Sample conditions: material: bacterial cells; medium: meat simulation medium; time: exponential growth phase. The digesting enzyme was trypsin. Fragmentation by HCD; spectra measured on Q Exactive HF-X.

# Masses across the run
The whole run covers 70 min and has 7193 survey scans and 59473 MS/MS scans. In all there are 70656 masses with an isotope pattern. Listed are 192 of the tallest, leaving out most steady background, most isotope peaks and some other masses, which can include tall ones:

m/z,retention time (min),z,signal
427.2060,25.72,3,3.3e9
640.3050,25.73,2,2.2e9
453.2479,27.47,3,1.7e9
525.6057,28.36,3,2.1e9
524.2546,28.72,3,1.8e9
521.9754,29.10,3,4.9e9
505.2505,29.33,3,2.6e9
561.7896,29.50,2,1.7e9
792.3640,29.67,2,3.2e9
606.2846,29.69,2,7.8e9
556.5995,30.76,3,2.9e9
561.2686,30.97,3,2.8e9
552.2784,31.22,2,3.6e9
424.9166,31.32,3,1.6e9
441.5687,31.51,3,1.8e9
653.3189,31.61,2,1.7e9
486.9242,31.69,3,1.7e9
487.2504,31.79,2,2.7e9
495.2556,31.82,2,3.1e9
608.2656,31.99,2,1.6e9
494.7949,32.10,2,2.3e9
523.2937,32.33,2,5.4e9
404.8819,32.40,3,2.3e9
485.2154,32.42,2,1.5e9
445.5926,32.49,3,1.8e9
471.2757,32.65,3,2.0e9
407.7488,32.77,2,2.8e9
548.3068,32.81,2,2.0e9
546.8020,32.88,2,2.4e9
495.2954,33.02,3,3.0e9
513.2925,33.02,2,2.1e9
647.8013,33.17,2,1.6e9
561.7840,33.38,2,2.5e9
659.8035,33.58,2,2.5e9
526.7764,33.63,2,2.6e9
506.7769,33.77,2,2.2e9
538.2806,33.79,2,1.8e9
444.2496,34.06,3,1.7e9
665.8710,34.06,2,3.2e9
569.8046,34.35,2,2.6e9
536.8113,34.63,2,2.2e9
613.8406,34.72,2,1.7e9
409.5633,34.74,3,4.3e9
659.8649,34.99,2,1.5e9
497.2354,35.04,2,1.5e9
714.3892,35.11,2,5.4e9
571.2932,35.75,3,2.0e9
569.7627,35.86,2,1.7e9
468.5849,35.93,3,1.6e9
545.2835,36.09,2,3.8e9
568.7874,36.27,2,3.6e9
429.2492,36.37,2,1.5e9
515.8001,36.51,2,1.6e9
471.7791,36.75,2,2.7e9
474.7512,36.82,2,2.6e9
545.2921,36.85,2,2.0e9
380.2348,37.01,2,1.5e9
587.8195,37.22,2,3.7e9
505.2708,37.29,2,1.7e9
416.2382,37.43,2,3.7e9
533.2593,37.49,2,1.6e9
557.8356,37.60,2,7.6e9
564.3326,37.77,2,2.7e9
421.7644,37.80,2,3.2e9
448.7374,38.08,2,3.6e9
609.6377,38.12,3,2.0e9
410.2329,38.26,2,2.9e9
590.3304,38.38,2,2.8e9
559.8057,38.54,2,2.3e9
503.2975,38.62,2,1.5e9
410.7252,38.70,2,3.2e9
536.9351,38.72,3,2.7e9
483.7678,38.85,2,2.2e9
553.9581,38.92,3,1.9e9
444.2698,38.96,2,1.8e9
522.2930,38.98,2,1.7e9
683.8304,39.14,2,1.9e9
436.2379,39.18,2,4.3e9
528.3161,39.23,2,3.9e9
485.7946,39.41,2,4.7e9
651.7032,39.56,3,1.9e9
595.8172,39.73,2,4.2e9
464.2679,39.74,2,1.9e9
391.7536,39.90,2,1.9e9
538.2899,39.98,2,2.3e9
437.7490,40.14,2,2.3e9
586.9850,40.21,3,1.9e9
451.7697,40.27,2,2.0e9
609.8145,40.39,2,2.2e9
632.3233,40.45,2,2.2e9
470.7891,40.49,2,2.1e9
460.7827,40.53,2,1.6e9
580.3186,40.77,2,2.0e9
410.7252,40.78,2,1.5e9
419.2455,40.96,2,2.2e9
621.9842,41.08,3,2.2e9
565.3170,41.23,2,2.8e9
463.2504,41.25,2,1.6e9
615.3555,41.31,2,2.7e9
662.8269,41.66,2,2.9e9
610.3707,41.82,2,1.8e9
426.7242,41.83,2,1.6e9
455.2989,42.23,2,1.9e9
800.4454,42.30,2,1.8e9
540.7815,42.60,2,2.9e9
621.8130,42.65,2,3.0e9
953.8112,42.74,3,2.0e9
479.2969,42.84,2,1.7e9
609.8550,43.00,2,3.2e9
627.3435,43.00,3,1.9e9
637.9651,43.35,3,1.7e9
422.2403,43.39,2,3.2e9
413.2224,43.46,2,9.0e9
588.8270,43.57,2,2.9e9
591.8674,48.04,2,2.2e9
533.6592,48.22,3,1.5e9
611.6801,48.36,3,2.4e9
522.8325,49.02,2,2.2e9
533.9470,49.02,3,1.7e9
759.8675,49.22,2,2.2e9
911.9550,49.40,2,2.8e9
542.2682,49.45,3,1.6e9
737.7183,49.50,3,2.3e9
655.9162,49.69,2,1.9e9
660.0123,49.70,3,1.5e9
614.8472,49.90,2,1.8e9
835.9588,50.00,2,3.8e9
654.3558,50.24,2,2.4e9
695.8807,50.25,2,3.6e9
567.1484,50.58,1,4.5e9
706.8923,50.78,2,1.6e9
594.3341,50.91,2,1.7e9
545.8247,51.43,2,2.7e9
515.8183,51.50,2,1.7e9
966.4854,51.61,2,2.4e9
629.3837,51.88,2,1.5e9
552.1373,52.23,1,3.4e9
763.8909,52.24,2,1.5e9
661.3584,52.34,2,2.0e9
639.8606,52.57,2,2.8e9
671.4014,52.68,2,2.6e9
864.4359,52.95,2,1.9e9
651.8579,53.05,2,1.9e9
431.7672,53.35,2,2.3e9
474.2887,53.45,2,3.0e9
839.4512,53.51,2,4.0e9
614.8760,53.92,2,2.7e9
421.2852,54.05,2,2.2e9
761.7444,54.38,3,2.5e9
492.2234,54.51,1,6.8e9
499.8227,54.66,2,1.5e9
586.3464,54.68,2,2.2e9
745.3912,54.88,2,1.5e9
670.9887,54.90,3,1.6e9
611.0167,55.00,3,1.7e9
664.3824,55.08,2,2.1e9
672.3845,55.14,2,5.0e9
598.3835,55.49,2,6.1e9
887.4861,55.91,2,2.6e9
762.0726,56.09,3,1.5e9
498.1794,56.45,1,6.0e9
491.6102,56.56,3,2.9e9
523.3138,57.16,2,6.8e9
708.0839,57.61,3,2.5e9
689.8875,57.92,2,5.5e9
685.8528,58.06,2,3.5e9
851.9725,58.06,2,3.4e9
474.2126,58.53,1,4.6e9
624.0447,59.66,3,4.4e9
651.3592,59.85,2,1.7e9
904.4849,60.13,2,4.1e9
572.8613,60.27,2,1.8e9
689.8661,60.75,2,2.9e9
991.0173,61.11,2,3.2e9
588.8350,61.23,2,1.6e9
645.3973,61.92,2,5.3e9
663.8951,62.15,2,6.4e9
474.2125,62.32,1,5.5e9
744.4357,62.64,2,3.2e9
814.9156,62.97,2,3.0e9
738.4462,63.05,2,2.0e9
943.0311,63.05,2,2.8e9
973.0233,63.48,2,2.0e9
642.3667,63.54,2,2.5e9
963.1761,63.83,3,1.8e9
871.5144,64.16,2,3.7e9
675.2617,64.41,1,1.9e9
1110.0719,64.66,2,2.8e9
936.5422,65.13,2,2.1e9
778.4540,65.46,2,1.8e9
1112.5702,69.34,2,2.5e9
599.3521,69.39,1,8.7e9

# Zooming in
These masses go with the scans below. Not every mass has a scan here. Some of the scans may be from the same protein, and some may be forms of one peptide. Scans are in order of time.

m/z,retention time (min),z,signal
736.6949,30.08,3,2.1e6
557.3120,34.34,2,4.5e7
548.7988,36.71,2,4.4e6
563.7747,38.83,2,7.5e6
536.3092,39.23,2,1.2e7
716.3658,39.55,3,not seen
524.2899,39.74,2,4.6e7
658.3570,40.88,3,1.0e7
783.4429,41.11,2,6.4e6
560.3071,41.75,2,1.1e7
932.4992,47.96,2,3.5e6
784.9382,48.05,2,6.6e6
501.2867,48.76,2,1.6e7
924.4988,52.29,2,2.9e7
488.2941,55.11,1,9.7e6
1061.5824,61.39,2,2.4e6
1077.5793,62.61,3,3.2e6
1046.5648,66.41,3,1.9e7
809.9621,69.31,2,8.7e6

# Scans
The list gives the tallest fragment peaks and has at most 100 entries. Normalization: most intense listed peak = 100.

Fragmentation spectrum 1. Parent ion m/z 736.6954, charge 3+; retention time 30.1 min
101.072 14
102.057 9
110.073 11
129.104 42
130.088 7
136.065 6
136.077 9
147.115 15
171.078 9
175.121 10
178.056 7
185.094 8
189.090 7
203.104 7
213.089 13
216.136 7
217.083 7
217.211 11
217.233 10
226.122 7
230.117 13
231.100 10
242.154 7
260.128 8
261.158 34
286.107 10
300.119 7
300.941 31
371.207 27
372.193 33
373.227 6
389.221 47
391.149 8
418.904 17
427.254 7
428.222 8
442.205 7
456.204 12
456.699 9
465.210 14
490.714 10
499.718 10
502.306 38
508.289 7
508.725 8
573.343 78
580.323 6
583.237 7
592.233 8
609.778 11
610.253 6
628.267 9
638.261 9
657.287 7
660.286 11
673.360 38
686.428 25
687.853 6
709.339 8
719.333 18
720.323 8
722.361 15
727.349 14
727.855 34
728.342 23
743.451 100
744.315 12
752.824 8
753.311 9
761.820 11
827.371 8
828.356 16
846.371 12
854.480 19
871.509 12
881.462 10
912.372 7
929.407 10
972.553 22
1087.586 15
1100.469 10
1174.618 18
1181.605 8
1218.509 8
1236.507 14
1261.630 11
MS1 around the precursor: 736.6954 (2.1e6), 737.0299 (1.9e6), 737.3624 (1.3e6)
Suggested sequence: ETSKNDGNTSSDTQGLAIQNK
ID confidence: firm
Labelled peaks:
147.115 → y1+
261.158 → y2+
389.221 → y3+
502.306 → y4+
573.343 → y5+
686.428 → y6+
743.451 → y7+
871.509 → y8+
972.553 → y9+
1087.586 → y10+
1174.618 → y11+
231.100 → b2+
846.371 → b8+
1236.507 → b12+
761.820 → b15++
129.104 → y1-H2O+
130.088 → y1-NH3+
371.207 → y3-H2O+
372.193 → y3-NH3+
854.480 → y8-NH3+
213.089 → b2-H2O+
300.119 → b3-H2O+
428.222 → b4-H2O+
657.287 → b6-H2O+
828.356 → b8-H2O+
929.407 → b9-H2O+
465.210 → b9-H2O++
508.725 → b10-H2O++
1218.509 → b12-H2O+
610.253 → b12-NH3++
660.286 → b13-H2O++
752.824 → b15-H2O++
753.311 → b15-NH3++
102.057 → a1+
203.104 → a2+
171.078 → internal TS-H2O
189.090 → internal TS
216.136 → internal SK
217.083 → internal DT
230.117 → internal TQ
242.154 → internal IQ
391.149 → internal TSSD
101.072 → imm Q

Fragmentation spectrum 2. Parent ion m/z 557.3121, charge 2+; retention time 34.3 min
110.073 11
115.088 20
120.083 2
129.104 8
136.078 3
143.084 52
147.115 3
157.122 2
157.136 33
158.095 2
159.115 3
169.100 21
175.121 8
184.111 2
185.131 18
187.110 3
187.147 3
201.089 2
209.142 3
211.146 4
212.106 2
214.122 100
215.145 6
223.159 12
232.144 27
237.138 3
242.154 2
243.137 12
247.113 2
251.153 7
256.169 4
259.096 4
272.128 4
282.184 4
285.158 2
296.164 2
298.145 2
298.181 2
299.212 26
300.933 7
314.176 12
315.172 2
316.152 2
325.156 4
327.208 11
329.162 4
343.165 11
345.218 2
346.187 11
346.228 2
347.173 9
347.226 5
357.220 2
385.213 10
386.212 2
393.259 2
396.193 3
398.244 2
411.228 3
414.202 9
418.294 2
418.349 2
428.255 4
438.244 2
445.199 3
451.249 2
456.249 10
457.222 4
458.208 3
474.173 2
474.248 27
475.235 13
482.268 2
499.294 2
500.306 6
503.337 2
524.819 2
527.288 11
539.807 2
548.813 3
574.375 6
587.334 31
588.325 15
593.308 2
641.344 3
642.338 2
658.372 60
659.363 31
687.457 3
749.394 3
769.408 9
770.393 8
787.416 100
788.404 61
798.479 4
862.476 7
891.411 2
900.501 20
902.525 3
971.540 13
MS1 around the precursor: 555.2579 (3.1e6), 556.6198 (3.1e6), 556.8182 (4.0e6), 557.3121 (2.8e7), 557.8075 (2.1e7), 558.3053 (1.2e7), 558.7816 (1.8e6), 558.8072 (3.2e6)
Suggested sequence: AAAIEAIQNGR
ID confidence: firm
Labelled peaks:
175.121 → y1+
232.144 → y2+
346.187 → y3+
474.248 → y4+
587.334 → y5+
658.372 → y6+
787.416 → y7+
900.501 → y8+
971.540 → y9+
143.084 → b2+
214.122 → b3+
327.208 → b4+
456.249 → b5+
527.288 → b6+
158.095 → y1-NH3+
329.162 → y3-NH3+
457.222 → y4-NH3+
641.344 → y6-NH3+
769.408 → y7-H2O+
770.393 → y7-NH3+
438.244 → b5-H2O+
115.088 → a2+
299.212 → a4+
428.255 → a5+
499.294 → a6+
157.136 → internal AI-CO
185.131 → internal AI
201.089 → internal EA
242.154 → internal IQ
243.137 → internal IE
256.169 → internal AAI
296.164 → internal AIE-H2O
314.176 → internal AIE
385.213 → internal AAIE

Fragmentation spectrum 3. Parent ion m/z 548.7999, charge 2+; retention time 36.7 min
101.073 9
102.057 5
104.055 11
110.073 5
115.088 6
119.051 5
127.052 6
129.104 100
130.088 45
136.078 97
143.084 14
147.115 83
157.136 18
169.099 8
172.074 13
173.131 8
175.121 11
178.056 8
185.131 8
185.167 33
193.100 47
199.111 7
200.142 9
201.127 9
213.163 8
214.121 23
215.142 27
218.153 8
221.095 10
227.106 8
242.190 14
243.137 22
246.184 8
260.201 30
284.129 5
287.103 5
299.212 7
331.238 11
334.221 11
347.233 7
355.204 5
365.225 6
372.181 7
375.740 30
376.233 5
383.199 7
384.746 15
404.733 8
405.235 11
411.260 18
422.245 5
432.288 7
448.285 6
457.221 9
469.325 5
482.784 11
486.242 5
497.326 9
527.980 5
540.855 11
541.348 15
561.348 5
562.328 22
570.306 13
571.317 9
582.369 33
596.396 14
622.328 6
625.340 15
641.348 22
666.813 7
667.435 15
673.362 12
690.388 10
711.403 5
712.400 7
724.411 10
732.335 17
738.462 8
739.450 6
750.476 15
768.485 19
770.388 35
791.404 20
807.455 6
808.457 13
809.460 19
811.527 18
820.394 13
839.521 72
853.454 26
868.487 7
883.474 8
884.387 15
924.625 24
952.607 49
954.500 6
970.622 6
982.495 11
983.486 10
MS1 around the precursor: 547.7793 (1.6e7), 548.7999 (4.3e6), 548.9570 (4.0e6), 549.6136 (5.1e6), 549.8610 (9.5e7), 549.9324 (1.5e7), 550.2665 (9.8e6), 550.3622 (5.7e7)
Suggested sequence: AAAIEAIQN[-17.0265]GR
ID confidence: speculative
Other possibilities: AAAIEAIQ[-17.0265]NGR - speculative
The doubt is over which residue is modified.
Labelled peaks (first sequence):
175.121 → y1+
457.221 → y4+
570.306 → y5+
641.348 → y6+
770.388 → y7+
883.474 → y8+
143.084 → b2+
214.121 → b3+
115.088 → a2+
101.073 → imm Q
102.057 → imm E

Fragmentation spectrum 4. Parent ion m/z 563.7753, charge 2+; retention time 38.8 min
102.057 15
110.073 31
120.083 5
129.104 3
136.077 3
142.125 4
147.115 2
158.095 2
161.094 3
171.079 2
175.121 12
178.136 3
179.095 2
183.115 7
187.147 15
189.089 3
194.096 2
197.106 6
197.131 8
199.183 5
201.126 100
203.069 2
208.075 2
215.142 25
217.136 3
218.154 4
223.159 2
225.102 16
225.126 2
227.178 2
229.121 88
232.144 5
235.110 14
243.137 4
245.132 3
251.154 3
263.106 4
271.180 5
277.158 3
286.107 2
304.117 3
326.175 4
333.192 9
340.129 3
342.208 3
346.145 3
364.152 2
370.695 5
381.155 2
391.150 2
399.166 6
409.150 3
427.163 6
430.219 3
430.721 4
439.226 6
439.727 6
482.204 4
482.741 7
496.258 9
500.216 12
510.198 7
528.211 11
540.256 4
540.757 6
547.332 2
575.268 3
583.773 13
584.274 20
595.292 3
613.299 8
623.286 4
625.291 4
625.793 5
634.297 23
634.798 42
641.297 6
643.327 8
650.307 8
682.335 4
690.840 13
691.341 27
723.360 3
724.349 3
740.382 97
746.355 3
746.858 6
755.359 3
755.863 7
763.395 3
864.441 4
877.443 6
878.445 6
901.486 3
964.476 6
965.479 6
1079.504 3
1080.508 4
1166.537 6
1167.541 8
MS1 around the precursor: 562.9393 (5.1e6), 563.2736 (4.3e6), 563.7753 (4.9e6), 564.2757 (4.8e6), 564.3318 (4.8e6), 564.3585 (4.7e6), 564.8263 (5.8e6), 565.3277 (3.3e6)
Suggested sequence: DFTISETDAK
ID confidence: firm
Labelled peaks:
147.115 → y1+
218.154 → y2+
650.307 → y6+
763.395 → y7+
864.441 → y8+
263.106 → b2+
364.152 → b3+
129.104 → y1-H2O+
201.126 → y2-NH3+
346.145 → b3-H2O+
235.110 → a2+
102.057 → imm E
120.083 → imm F

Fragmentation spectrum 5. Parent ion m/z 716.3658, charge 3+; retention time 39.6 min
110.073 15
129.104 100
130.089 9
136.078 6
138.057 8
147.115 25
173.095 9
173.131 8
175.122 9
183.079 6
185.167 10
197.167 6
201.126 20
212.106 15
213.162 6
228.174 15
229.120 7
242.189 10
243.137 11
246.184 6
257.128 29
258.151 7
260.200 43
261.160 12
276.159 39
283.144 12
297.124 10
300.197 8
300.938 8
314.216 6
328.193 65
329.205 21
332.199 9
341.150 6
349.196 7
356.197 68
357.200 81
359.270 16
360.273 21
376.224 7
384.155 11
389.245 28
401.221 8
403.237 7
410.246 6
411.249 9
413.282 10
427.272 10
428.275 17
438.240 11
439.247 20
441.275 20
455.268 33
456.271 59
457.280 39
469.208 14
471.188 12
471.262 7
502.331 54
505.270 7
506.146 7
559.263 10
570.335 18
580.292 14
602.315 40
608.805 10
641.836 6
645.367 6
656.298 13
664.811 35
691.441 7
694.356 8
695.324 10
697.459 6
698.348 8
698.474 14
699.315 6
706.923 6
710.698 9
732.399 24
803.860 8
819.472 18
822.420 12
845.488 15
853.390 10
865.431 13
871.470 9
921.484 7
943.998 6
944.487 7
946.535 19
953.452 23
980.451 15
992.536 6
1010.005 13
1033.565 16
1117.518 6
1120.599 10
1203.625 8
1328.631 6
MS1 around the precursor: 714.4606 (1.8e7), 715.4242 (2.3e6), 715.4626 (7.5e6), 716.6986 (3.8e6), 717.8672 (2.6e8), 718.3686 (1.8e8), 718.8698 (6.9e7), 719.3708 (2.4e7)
Suggested sequence: KLSIVYDPNHDAVDQYNR
ID confidence: good
Labelled peaks:
175.122 → y1+
580.292 → y4+
695.324 → y5+
865.431 → y7+
980.451 → y8+
1117.518 → y9+
559.263 → y9++
664.811 → y11++
803.860 → y13++
853.390 → y14++
953.452 → y16++
1010.005 → y17++
242.189 → b2+
819.472 → b7+
641.836 → b11++
656.298 → y11-NH3++
110.073 → imm H
136.078 → imm Y

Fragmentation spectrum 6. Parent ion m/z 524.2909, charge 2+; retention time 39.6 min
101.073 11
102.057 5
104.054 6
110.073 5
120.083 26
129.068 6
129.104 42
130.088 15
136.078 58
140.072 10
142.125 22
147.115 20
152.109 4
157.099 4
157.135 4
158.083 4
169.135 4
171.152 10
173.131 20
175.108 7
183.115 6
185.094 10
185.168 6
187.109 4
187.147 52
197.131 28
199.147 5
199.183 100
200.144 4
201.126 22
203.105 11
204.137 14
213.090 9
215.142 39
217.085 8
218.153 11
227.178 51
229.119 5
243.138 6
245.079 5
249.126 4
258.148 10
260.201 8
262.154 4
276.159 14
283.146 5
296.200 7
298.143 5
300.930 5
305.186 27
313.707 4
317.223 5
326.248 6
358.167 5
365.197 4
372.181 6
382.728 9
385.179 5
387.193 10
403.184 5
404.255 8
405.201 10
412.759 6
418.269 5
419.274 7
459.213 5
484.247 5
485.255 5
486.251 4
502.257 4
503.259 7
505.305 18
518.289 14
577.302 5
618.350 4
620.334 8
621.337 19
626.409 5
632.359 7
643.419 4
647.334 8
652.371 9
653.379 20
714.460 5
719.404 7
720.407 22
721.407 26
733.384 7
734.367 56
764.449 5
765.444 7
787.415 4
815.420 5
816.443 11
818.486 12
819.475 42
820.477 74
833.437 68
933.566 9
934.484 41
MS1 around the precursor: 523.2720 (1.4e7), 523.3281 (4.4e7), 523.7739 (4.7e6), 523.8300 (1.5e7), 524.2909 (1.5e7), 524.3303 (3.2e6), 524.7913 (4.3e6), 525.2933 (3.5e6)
Suggested sequence: ITVSELEEK
ID confidence: firm
Labelled peaks:
147.115 → y1+
276.159 → y2+
405.201 → y3+
518.289 → y4+
647.334 → y5+
734.367 → y6+
833.437 → y7+
934.484 → y8+
215.142 → b2+
129.104 → y1-H2O+
130.088 → y1-NH3+
258.148 → y2-H2O+
387.193 → y3-H2O+
815.420 → y7-H2O+
197.131 → b2-H2O+
296.200 → b3-H2O+
187.147 → a2+
372.181 → internal ELE
459.213 → internal SELE
102.057 → imm E
Further peaks fit a co-eluting peptide: ETYFTVTGK/2 at m/z 523.27, with y2+ 204.137, y3+ 305.186, y4+ 404.255, y5+ 505.305, y6+ 652.371

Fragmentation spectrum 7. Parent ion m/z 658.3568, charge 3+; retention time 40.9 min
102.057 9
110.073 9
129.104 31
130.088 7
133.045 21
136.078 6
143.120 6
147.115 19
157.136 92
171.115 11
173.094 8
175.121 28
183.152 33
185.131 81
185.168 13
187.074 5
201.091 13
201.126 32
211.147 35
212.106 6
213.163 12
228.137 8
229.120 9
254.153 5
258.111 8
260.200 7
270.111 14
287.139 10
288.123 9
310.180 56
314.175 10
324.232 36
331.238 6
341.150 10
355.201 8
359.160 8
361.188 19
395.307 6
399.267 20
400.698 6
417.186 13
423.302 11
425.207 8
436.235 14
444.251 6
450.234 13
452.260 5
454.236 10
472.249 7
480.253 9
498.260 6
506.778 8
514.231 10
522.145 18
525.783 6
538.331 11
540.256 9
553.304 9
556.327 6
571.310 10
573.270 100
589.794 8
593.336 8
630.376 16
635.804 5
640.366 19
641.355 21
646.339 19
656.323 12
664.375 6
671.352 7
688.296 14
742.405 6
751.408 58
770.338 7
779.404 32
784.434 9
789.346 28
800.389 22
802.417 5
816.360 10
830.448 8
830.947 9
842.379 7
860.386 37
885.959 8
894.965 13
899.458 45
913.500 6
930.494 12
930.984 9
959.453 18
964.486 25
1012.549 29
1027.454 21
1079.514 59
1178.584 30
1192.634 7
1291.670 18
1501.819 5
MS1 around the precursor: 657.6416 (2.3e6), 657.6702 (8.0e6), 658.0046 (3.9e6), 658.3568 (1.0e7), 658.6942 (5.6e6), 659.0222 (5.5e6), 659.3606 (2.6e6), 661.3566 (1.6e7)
Suggested sequence: LAEGTPILVN[+0.9840]GQPEKDYK
ID confidence: firm
Labelled peaks:
147.115 → y1+
310.180 → y2+
425.207 → y3+
553.304 → y4+
779.404 → y6+
454.236 → y7++
964.486 → y8+
1079.514 → y9+
540.256 → y9++
1178.584 → y10+
589.794 → y10++
1291.670 → y11+
646.339 → y11++
1501.819 → y13+
751.408 → y13++
830.448 → y15++
894.965 → y16++
930.494 → y17++
185.131 → b2+
314.175 → b3+
472.249 → b5+
129.104 → y1-H2O+
130.088 → y1-NH3+
742.405 → y13-H2O++
885.959 → y16-H2O++
664.375 → b7-H2O+
157.136 → a2+
444.251 → a5+
258.111 → internal AEG
270.111 → internal EGT-H2O
288.123 → internal EGT
324.232 → internal PIL
355.201 → internal PEK
359.160 → internal AEGT
423.302 → internal PILV
538.331 → internal PILVN[+0.9840]
102.057 → imm E
136.078 → imm Y
830.947 → y15++ isotope

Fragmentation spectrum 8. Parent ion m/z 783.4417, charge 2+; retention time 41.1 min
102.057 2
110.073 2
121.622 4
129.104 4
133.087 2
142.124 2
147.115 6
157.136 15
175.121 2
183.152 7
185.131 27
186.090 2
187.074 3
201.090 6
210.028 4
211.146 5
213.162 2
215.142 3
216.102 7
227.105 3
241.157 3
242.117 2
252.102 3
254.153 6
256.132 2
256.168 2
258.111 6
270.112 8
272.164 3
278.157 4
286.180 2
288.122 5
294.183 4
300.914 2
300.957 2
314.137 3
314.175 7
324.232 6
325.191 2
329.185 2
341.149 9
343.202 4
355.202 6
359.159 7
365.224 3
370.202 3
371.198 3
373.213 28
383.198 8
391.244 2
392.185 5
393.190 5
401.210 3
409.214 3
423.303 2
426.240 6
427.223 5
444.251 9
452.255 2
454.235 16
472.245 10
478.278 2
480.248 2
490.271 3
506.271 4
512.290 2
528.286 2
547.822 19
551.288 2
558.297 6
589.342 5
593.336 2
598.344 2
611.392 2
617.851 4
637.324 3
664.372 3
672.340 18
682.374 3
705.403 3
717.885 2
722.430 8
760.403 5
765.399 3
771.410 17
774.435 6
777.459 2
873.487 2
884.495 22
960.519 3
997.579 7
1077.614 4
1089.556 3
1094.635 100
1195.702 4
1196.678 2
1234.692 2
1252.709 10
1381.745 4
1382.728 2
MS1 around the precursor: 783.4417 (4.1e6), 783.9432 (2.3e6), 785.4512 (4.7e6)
Compared with scan 7, this peptide measures about 407.18 Da lighter. Recurring here: scan 7's b2+, b3+, b5+ and y1+. Moved by the same mass, divided by the ion's charge: that scan's y9+ to 672.340 (y6+ here), y10+ to 771.410 (y7+ here), y11+ to 884.495 (y8+ here), y13+ to 1094.635 (y10+ here), y13++ to 547.822 (y10++ here).
Suggested sequence: LAEGTPILVNGQPEK
ID confidence: firm
Labelled peaks:
147.115 → y1+
373.213 → y3+
558.297 → y5+
672.340 → y6+
771.410 → y7+
884.495 → y8+
997.579 → y9+
1094.635 → y10+
547.822 → y10++
598.344 → y11++
1252.709 → y12+
1381.745 → y13+
185.131 → b2+
314.175 → b3+
371.198 → b4+
472.245 → b5+
129.104 → y1-H2O+
355.202 → y3-H2O+
1077.614 → y10-NH3+
589.342 → y11-H2O++
1234.692 → y12-H2O+
617.851 → y12-H2O++
454.235 → b5-H2O+
551.288 → b6-H2O+
664.372 → b7-H2O+
777.459 → b8-H2O+
157.136 → a2+
286.180 → a3+
343.202 → a4+
444.251 → a5+
774.435 → precursor-H2O++
183.152 → internal PI-CO
186.090 → internal GQ
187.074 → internal EG
201.090 → internal AE
211.146 → internal PI
213.162 → internal LV
227.105 → internal PE
256.132 → internal GTP
258.111 → internal AEG
270.112 → internal EGT-H2O
288.122 → internal EGT
324.232 → internal PIL
359.159 → internal AEGT
423.303 → internal PILV
102.057 → imm E

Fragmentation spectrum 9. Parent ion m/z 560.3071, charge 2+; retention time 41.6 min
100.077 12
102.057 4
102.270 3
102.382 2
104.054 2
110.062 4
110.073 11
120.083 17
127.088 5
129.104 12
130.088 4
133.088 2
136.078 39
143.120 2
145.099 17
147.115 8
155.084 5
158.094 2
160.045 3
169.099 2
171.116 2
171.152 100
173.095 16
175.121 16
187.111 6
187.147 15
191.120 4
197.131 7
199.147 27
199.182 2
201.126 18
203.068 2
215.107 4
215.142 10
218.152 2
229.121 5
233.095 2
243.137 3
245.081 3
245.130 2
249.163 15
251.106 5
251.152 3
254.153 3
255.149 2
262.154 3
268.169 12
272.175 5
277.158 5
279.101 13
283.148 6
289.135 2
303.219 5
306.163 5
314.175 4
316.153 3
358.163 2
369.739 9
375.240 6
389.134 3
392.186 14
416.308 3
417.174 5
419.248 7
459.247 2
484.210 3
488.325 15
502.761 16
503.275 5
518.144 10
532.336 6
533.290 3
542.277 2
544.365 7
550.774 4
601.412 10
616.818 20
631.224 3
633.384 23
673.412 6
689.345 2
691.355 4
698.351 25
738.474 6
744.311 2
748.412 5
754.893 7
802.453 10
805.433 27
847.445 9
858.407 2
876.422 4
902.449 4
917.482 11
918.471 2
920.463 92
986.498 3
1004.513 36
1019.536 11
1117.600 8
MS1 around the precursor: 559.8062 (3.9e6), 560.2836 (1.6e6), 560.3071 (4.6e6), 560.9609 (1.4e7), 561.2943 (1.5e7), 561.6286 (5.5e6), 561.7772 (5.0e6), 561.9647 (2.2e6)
Suggested sequence: VVDGDTIIMR with an M+1 precursor
ID confidence: firm
Labelled peaks:
175.121 → y1+
306.163 → y2+
419.248 → y3+
532.336 → y4+
633.384 → y5+
748.412 → y6+
805.433 → y7+
920.463 → y8+
1019.536 → y9+
199.147 → b2+
314.175 → b3+
158.094 → y1-NH3+
289.135 → y2-NH3+
902.449 → y8-H2O+
171.152 → a2+
389.134 → internal DGDT
104.054 → imm M

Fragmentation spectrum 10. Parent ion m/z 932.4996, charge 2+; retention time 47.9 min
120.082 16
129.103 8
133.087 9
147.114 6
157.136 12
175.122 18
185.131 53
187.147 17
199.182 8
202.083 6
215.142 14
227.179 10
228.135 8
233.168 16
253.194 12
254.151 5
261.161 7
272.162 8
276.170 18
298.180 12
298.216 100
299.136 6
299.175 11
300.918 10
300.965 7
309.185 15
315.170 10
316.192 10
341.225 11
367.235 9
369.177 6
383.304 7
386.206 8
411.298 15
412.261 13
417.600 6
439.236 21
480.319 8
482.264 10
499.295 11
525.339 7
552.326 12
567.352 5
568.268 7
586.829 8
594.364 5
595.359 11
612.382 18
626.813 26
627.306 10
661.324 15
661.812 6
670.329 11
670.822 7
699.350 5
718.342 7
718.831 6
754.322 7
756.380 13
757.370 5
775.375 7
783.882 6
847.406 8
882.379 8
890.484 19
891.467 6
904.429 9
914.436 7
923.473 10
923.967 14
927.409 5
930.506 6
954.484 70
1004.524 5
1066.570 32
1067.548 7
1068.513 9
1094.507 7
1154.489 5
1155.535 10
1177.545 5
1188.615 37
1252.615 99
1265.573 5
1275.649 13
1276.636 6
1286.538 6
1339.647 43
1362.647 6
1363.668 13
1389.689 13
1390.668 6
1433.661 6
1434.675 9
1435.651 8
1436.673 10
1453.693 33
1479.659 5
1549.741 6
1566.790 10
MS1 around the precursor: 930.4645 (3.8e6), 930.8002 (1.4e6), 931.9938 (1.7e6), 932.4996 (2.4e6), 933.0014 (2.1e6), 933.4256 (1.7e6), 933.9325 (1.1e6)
Suggested sequence: ALILNSPSNPTGM[+15.9949]IYTR
ID confidence: firm
Labelled peaks:
175.122 → y1+
276.170 → y2+
439.236 → y3+
552.326 → y4+
756.380 → y6+
954.484 → y8+
1252.615 → y11+
626.813 → y11++
1339.647 → y12+
670.329 → y12++
1453.693 → y13+
1566.790 → y14+
185.131 → b2+
298.216 → b3+
411.298 → b4+
612.382 → b6+
890.484 → y8-CH4SO+
1004.524 → y9-CH4SO+
1188.615 → y11-CH4SO+
1275.649 → y12-CH4SO+
661.324 → y12-H2O++
661.812 → y12-NH3++
1389.689 → y13-CH4SO+
1436.673 → y13-NH3+
718.342 → y13-H2O++
718.831 → y13-NH3++
1549.741 → y14-NH3+
775.375 → y14-NH3++
594.364 → b6-H2O+
595.359 → b6-NH3+
157.136 → a2+
383.304 → a4+
199.182 → internal LI-CO
202.083 → internal NS
227.179 → internal LI
228.135 → internal LN
315.170 → internal LNS
341.225 → internal ILN

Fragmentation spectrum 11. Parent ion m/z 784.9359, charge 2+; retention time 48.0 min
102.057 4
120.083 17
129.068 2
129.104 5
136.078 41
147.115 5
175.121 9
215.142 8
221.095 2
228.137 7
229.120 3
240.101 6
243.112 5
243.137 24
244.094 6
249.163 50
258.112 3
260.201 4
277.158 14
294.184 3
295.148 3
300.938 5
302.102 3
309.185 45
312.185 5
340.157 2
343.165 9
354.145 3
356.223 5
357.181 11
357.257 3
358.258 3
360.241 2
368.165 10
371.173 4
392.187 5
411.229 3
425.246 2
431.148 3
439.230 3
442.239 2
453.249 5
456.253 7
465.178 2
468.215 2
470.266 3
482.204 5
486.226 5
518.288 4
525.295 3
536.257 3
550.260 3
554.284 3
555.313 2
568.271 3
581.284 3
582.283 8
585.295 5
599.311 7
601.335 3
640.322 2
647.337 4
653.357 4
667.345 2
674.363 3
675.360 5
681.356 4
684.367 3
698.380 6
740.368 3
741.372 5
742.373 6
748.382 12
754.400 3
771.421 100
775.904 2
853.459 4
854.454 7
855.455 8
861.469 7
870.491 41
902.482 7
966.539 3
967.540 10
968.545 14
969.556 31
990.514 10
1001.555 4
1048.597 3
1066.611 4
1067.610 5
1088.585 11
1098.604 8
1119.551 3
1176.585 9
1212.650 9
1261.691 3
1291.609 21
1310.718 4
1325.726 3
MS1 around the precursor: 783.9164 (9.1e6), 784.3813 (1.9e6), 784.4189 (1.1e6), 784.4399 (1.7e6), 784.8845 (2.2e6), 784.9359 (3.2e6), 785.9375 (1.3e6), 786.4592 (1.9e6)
Suggested sequence: LELNEVVPSQVNAR with an M+1 precursor
ID confidence: firm
Labelled peaks:
175.121 → y1+
674.363 → y6+
771.421 → y7+
870.491 → y8+
969.556 → y9+
1098.604 → y10+
1212.650 → y11+
1325.726 → y12+
243.137 → b2+
356.223 → b3+
470.266 → b4+
599.311 → b5+
698.380 → b6+
754.400 → y7-NH3+
853.459 → y8-NH3+
582.283 → b5-NH3+
681.356 → b6-NH3+
215.142 → a2+
343.165 → internal NEV
357.181 → internal ELN
425.246 → internal EVVP
442.239 → internal NEVV
456.253 → internal LNEV
486.226 → internal ELNE
102.057 → imm E
675.360 → y6+ isotope
854.454 → y8-NH3+ isotope

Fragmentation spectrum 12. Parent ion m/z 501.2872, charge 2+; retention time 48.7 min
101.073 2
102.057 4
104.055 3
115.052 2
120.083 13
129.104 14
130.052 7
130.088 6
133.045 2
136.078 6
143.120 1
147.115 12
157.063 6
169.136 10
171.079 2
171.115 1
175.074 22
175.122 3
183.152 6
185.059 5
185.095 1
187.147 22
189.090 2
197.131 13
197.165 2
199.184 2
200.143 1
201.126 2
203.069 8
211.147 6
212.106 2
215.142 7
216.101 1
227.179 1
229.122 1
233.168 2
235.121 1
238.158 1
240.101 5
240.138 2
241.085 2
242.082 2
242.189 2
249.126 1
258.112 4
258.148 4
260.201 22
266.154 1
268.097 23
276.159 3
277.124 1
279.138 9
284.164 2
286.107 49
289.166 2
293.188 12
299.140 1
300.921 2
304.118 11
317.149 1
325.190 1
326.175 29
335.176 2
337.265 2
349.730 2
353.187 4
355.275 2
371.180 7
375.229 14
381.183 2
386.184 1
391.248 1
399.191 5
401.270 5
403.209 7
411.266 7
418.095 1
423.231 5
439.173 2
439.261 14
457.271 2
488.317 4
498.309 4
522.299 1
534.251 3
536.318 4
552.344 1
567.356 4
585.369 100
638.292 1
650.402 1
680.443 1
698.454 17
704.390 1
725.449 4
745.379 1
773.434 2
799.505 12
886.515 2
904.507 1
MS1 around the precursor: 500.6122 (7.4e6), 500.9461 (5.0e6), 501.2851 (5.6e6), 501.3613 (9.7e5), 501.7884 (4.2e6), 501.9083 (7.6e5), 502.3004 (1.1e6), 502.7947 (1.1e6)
Suggested sequence: DSTLPIDLK
ID confidence: firm
Labelled peaks:
147.115 → y1+
260.201 → y2+
375.229 → y3+
488.317 → y4+
585.369 → y5+
293.188 → y5++
698.454 → y6+
349.730 → y6++
799.505 → y7+
203.069 → b2+
304.118 → b3+
129.104 → y1-H2O+
130.088 → y1-NH3+
242.189 → y2-H2O+
567.356 → y5-H2O+
680.443 → y6-H2O+
391.248 → y7-H2O++
185.059 → b2-H2O+
286.107 → b3-H2O+
399.191 → b4-H2O+
175.074 → a2+
171.079 → internal ST-H2O
183.152 → internal LP-CO
187.147 → internal TL-CO
189.090 → internal ST
197.131 → internal TL-H2O
201.126 → internal ID-CO
211.147 → internal LP
215.142 → internal TL
229.122 → internal ID
326.175 → internal PID
439.261 → internal LPID

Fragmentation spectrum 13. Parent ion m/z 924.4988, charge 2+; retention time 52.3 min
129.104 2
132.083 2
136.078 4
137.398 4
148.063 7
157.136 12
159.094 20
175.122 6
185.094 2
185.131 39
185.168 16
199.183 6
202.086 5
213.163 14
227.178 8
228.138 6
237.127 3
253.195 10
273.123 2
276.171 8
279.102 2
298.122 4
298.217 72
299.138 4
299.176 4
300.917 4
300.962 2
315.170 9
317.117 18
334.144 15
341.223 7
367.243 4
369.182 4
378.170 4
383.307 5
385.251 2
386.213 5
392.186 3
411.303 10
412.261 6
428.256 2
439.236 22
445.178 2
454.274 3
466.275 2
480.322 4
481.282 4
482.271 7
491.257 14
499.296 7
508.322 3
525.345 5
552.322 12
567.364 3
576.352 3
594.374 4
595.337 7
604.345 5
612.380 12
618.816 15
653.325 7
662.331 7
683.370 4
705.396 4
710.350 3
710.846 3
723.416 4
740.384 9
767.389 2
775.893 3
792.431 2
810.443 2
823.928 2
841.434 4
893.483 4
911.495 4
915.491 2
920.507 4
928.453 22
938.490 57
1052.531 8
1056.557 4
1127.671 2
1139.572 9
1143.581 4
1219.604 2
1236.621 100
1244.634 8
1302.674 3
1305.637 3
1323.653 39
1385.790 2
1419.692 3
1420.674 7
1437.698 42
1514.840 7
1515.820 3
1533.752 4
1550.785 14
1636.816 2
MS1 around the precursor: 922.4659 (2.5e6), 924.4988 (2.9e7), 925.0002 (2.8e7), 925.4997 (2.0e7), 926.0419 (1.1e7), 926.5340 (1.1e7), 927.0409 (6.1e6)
Compared with scan 10, this peptide measures about 16.00 Da lighter. Shared peaks include that scan's b2+, b3+, b4+, b6+, y1+, y2+, y3+ and y4+. Moved by the same mass, divided by the ion's charge: scan 10's y6+ to 740.384, y8+ to 938.490, y11+ to 1236.621, y11++ to 618.816, y12+ to 1323.653.
Suggested sequence: ALILNSPSNPTGMIYTR
ID confidence: firm
Labelled peaks:
175.122 → y1+
276.171 → y2+
439.236 → y3+
552.322 → y4+
683.370 → y5+
740.384 → y6+
841.434 → y7+
938.490 → y8+
1052.531 → y9+
1139.572 → y10+
1236.621 → y11+
618.816 → y11++
1323.653 → y12+
662.331 → y12++
1437.698 → y13+
1550.785 → y14+
775.893 → y14++
185.131 → b2+
298.217 → b3+
411.303 → b4+
525.345 → b5+
612.380 → b6+
1219.604 → y11-NH3+
1305.637 → y12-H2O+
653.325 → y12-H2O++
1419.692 → y13-H2O+
1420.674 → y13-NH3+
710.350 → y13-H2O++
710.846 → y13-NH3++
1533.752 → y14-NH3+
767.389 → y14-NH3++
823.928 → y15-NH3++
508.322 → b5-NH3+
594.374 → b6-H2O+
893.483 → b9-NH3+
157.136 → a2+
383.307 → a4+
915.491 → precursor-H2O++
185.094 → internal SP
199.183 → internal LI-CO
202.086 → internal NS
227.178 → internal LI
228.138 → internal LN
299.138 → internal NSP
315.170 → internal LNS
341.223 → internal ILN
428.256 → internal ILNS
136.078 → imm Y
Further peaks fit a co-eluting peptide: IVYDITSKPPATVEWE/2 at m/z 924.49, with y1+ 148.063, b2+ 213.163, y2+ 334.144, b4+ 491.257, b5+ 604.345, b6+ 705.396, y8+ 928.453, y9+ 1056.557, y10+ 1143.581, y11+ 1244.634, b13+ 1385.790, b14+ 1514.840

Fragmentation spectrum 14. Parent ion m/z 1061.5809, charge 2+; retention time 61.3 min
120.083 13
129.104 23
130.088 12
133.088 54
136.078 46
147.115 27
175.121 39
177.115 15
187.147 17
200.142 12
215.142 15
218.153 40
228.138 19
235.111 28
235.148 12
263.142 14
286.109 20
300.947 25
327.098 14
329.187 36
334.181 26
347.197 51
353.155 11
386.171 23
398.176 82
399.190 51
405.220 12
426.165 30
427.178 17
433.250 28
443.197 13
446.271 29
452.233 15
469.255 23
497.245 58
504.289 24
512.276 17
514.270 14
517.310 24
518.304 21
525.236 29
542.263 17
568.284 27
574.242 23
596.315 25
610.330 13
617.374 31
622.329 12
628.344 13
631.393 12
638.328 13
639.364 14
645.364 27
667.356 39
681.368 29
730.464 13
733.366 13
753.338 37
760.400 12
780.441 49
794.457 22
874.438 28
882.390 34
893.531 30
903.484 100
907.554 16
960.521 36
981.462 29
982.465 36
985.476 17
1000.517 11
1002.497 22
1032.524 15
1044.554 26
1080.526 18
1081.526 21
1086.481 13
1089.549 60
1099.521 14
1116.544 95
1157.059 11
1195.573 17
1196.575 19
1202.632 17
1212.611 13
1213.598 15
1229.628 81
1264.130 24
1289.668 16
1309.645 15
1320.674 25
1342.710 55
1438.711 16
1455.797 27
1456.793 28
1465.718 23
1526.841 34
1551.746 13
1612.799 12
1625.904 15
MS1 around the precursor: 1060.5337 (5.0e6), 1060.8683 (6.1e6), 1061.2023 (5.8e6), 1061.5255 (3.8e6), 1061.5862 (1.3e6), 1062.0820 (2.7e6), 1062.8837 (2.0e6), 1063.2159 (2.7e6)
Suggested sequence: YAYVVALLLNQNDQAVEAK
ID confidence: firm
Labelled peaks:
147.115 → y1+
218.153 → y2+
347.197 → y3+
446.271 → y4+
517.310 → y5+
645.364 → y6+
760.400 → y7+
874.438 → y8+
1002.497 → y9+
1116.544 → y10+
1229.628 → y11+
1342.710 → y12+
1455.797 → y13+
1526.841 → y14+
1625.904 → y15+
235.111 → b2+
398.176 → b3+
497.245 → b4+
596.315 → b5+
667.356 → b6+
780.441 → b7+
893.531 → b8+
129.104 → y1-H2O+
130.088 → y1-NH3+
200.142 → y2-H2O+
329.187 → y3-H2O+
628.344 → y6-NH3+
985.476 → y9-NH3+
1099.521 → y10-NH3+
1212.611 → y11-NH3+
334.181 → internal AYV
433.250 → internal AYVV
136.078 → imm Y
1456.793 → y13+ isotope

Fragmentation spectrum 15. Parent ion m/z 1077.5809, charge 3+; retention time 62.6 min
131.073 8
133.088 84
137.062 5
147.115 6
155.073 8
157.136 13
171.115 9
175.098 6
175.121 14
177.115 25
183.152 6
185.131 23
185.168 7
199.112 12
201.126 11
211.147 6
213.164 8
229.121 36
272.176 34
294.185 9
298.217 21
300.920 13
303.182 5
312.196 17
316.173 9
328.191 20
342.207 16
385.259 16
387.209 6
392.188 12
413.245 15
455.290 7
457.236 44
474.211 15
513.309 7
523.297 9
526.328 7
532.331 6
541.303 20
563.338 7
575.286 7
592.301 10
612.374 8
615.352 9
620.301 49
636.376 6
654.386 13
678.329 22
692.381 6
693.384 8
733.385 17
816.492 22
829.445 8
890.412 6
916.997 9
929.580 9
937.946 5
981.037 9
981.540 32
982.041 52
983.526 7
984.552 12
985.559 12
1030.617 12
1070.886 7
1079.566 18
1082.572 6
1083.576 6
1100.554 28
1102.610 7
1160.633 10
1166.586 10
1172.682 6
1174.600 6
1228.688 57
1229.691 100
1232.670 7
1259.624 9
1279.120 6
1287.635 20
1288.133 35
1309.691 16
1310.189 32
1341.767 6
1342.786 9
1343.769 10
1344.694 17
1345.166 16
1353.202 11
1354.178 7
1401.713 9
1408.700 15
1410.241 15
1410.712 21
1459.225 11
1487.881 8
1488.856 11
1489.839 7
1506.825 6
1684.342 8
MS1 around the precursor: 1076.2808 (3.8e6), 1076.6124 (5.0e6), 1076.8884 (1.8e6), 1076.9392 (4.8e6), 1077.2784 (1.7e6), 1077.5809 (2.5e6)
Suggested sequence: ALILN[+0.9840]SPSNPTGMIYTREELLEIGNWAVK
ID confidence: tentative
Other possibilities: ALILNSPSNPTGMIYTREELLEIGNWAVK with an M+1 precursor - speculative
The extra dalton could be deamidation or an isotope peak.
Labelled peaks (first sequence):
147.115 → y1+
829.445 → y14++
1160.633 → y20++
1309.691 → y23++
1353.202 → y24++
1410.712 → y25++
185.131 → b2+
298.217 → b3+
526.328 → b5+
692.381 → y12-NH3++
1344.694 → y24-NH3++
1401.713 → y25-H2O++
693.384 → b7-NH3+
157.136 → a2+
1310.189 → y23++ isotope

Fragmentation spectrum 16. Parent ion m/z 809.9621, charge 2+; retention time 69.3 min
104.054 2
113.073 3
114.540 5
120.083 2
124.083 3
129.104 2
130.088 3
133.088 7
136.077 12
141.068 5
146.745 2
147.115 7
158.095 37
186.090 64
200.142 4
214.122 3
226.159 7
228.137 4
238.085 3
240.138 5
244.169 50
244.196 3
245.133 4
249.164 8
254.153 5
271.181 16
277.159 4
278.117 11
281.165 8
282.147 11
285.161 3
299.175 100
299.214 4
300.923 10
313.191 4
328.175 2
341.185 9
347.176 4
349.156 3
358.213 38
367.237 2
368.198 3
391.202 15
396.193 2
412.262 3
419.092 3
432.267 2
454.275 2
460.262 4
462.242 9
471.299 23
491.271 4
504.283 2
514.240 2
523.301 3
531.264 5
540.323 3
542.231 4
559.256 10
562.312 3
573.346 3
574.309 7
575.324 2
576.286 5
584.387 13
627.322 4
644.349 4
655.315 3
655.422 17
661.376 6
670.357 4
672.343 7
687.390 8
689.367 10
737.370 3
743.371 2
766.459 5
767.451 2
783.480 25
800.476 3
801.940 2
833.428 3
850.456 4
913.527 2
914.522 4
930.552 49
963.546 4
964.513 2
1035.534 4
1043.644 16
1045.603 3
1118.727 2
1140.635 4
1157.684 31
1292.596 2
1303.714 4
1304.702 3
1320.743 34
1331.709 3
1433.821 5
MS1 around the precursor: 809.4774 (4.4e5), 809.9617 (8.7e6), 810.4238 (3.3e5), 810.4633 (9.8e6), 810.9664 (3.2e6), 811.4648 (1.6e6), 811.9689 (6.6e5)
Suggested sequence: NALYNLFQAILNPK
ID confidence: firm
Labelled peaks:
147.115 → y1+
244.169 → y2+
358.213 → y3+
471.299 → y4+
584.387 → y5+
655.422 → y6+
783.480 → y7+
930.552 → y8+
1043.644 → y9+
1157.684 → y10+
1320.743 → y11+
186.090 → b2+
299.175 → b3+
462.242 → b4+
576.286 → b5+
689.367 → b6+
1035.534 → b9+
129.104 → y1-H2O+
130.088 → y1-NH3+
226.159 → y2-H2O+
341.185 → y3-NH3+
454.275 → y4-NH3+
766.459 → y7-NH3+
913.527 → y8-NH3+
1303.714 → y11-NH3+
281.165 → b3-H2O+
282.147 → b3-NH3+
559.256 → b5-NH3+
672.343 → b6-NH3+
158.095 → a2+
271.181 → a3+
661.376 → a6+
200.142 → internal NL-CO
228.137 → internal NL
249.164 → internal LY-CO
277.159 → internal LY
278.117 → internal YN
313.191 → internal QAI
347.176 → internal FQA
391.202 → internal LYN
412.262 → internal AILN
460.262 → internal LFQA
120.083 → imm F
136.077 → imm Y

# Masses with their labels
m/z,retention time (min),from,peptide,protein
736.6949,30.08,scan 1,ETSKNDGNTSSDTQGLAIQNK,Cell wall anchor protein (A0A7Z8CYK2)
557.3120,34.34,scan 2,AAAIEAIQNGR,Aminotransferase (A0A7Z8CXB5)
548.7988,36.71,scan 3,AAAIEAIQN[-17.0265]GR (only a guess),"Aminotransferase (A0A7Z8CXB5), if the peptide is right"
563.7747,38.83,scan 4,DFTISETDAK,Cell wall anchor protein (A0A7Z8CYK2)
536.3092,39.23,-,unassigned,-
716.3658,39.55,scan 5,KLSIVYDPNHDAVDQYNR,Thermonuclease (A0A2R8A003)
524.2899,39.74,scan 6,ITVSELEEK,Aminotransferase (A0A7Z8CXB5)
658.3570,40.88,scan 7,LAEGTPILVN[+0.9840]GQPEKDYK,Aminotransferase (A0A7Z8CXB5)
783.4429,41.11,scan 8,LAEGTPILVNGQPEK,Aminotransferase (A0A7Z8CXB5)
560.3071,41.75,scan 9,VVDGDTIIMR with an M+1 precursor,Thermonuclease (A0A2R8A003)
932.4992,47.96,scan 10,ALILNSPSNPTGM[+15.9949]IYTR,Aminotransferase (A0A7Z8CXB5)
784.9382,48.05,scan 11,LELNEVVPSQVNAR with an M+1 precursor,Cell wall anchor protein (A0A7Z8CYK2)
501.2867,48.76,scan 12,DSTLPIDLK,Cell wall anchor protein (A0A7Z8CYK2)
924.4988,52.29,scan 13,ALILNSPSNPTGMIYTR,Aminotransferase (A0A7Z8CXB5)
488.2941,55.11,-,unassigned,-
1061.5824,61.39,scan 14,YAYVVALLLNQNDQAVEAK,Cell wall anchor protein (A0A7Z8CYK2)
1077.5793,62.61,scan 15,ALILN[+0.9840]SPSNPTGMIYTREELLEIGNWAVK (uncertain),"Aminotransferase (A0A7Z8CXB5), if the peptide is right"
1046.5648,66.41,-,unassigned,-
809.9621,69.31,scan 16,NALYNLFQAILNPK,Aminotransferase (A0A7Z8CXB5)

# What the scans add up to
- Scans 1, 4, 11, 12 and 14: 5 peptides of Cell wall anchor protein (CKN69_07105, A0A7Z8CYK2). These scans cover residues 103-111, 155-208 and 291-300 of its 372 residues.
- Scans 2, 6, 7, 8, 10, 13 and 16: 6 peptides of Aminotransferase (CKN69_10395, A0A7Z8CXB5). These scans cover residues 51-61, 103-116, 135-161 and 168-184 of its 397 residues. Scans 3 and 15 may belong here too.
- Scans 5 and 9: 2 peptides of Thermonuclease (CKN69_08075, A0A2R8A003). These scans cover residues 47-56 and 101-118 of its 192 residues.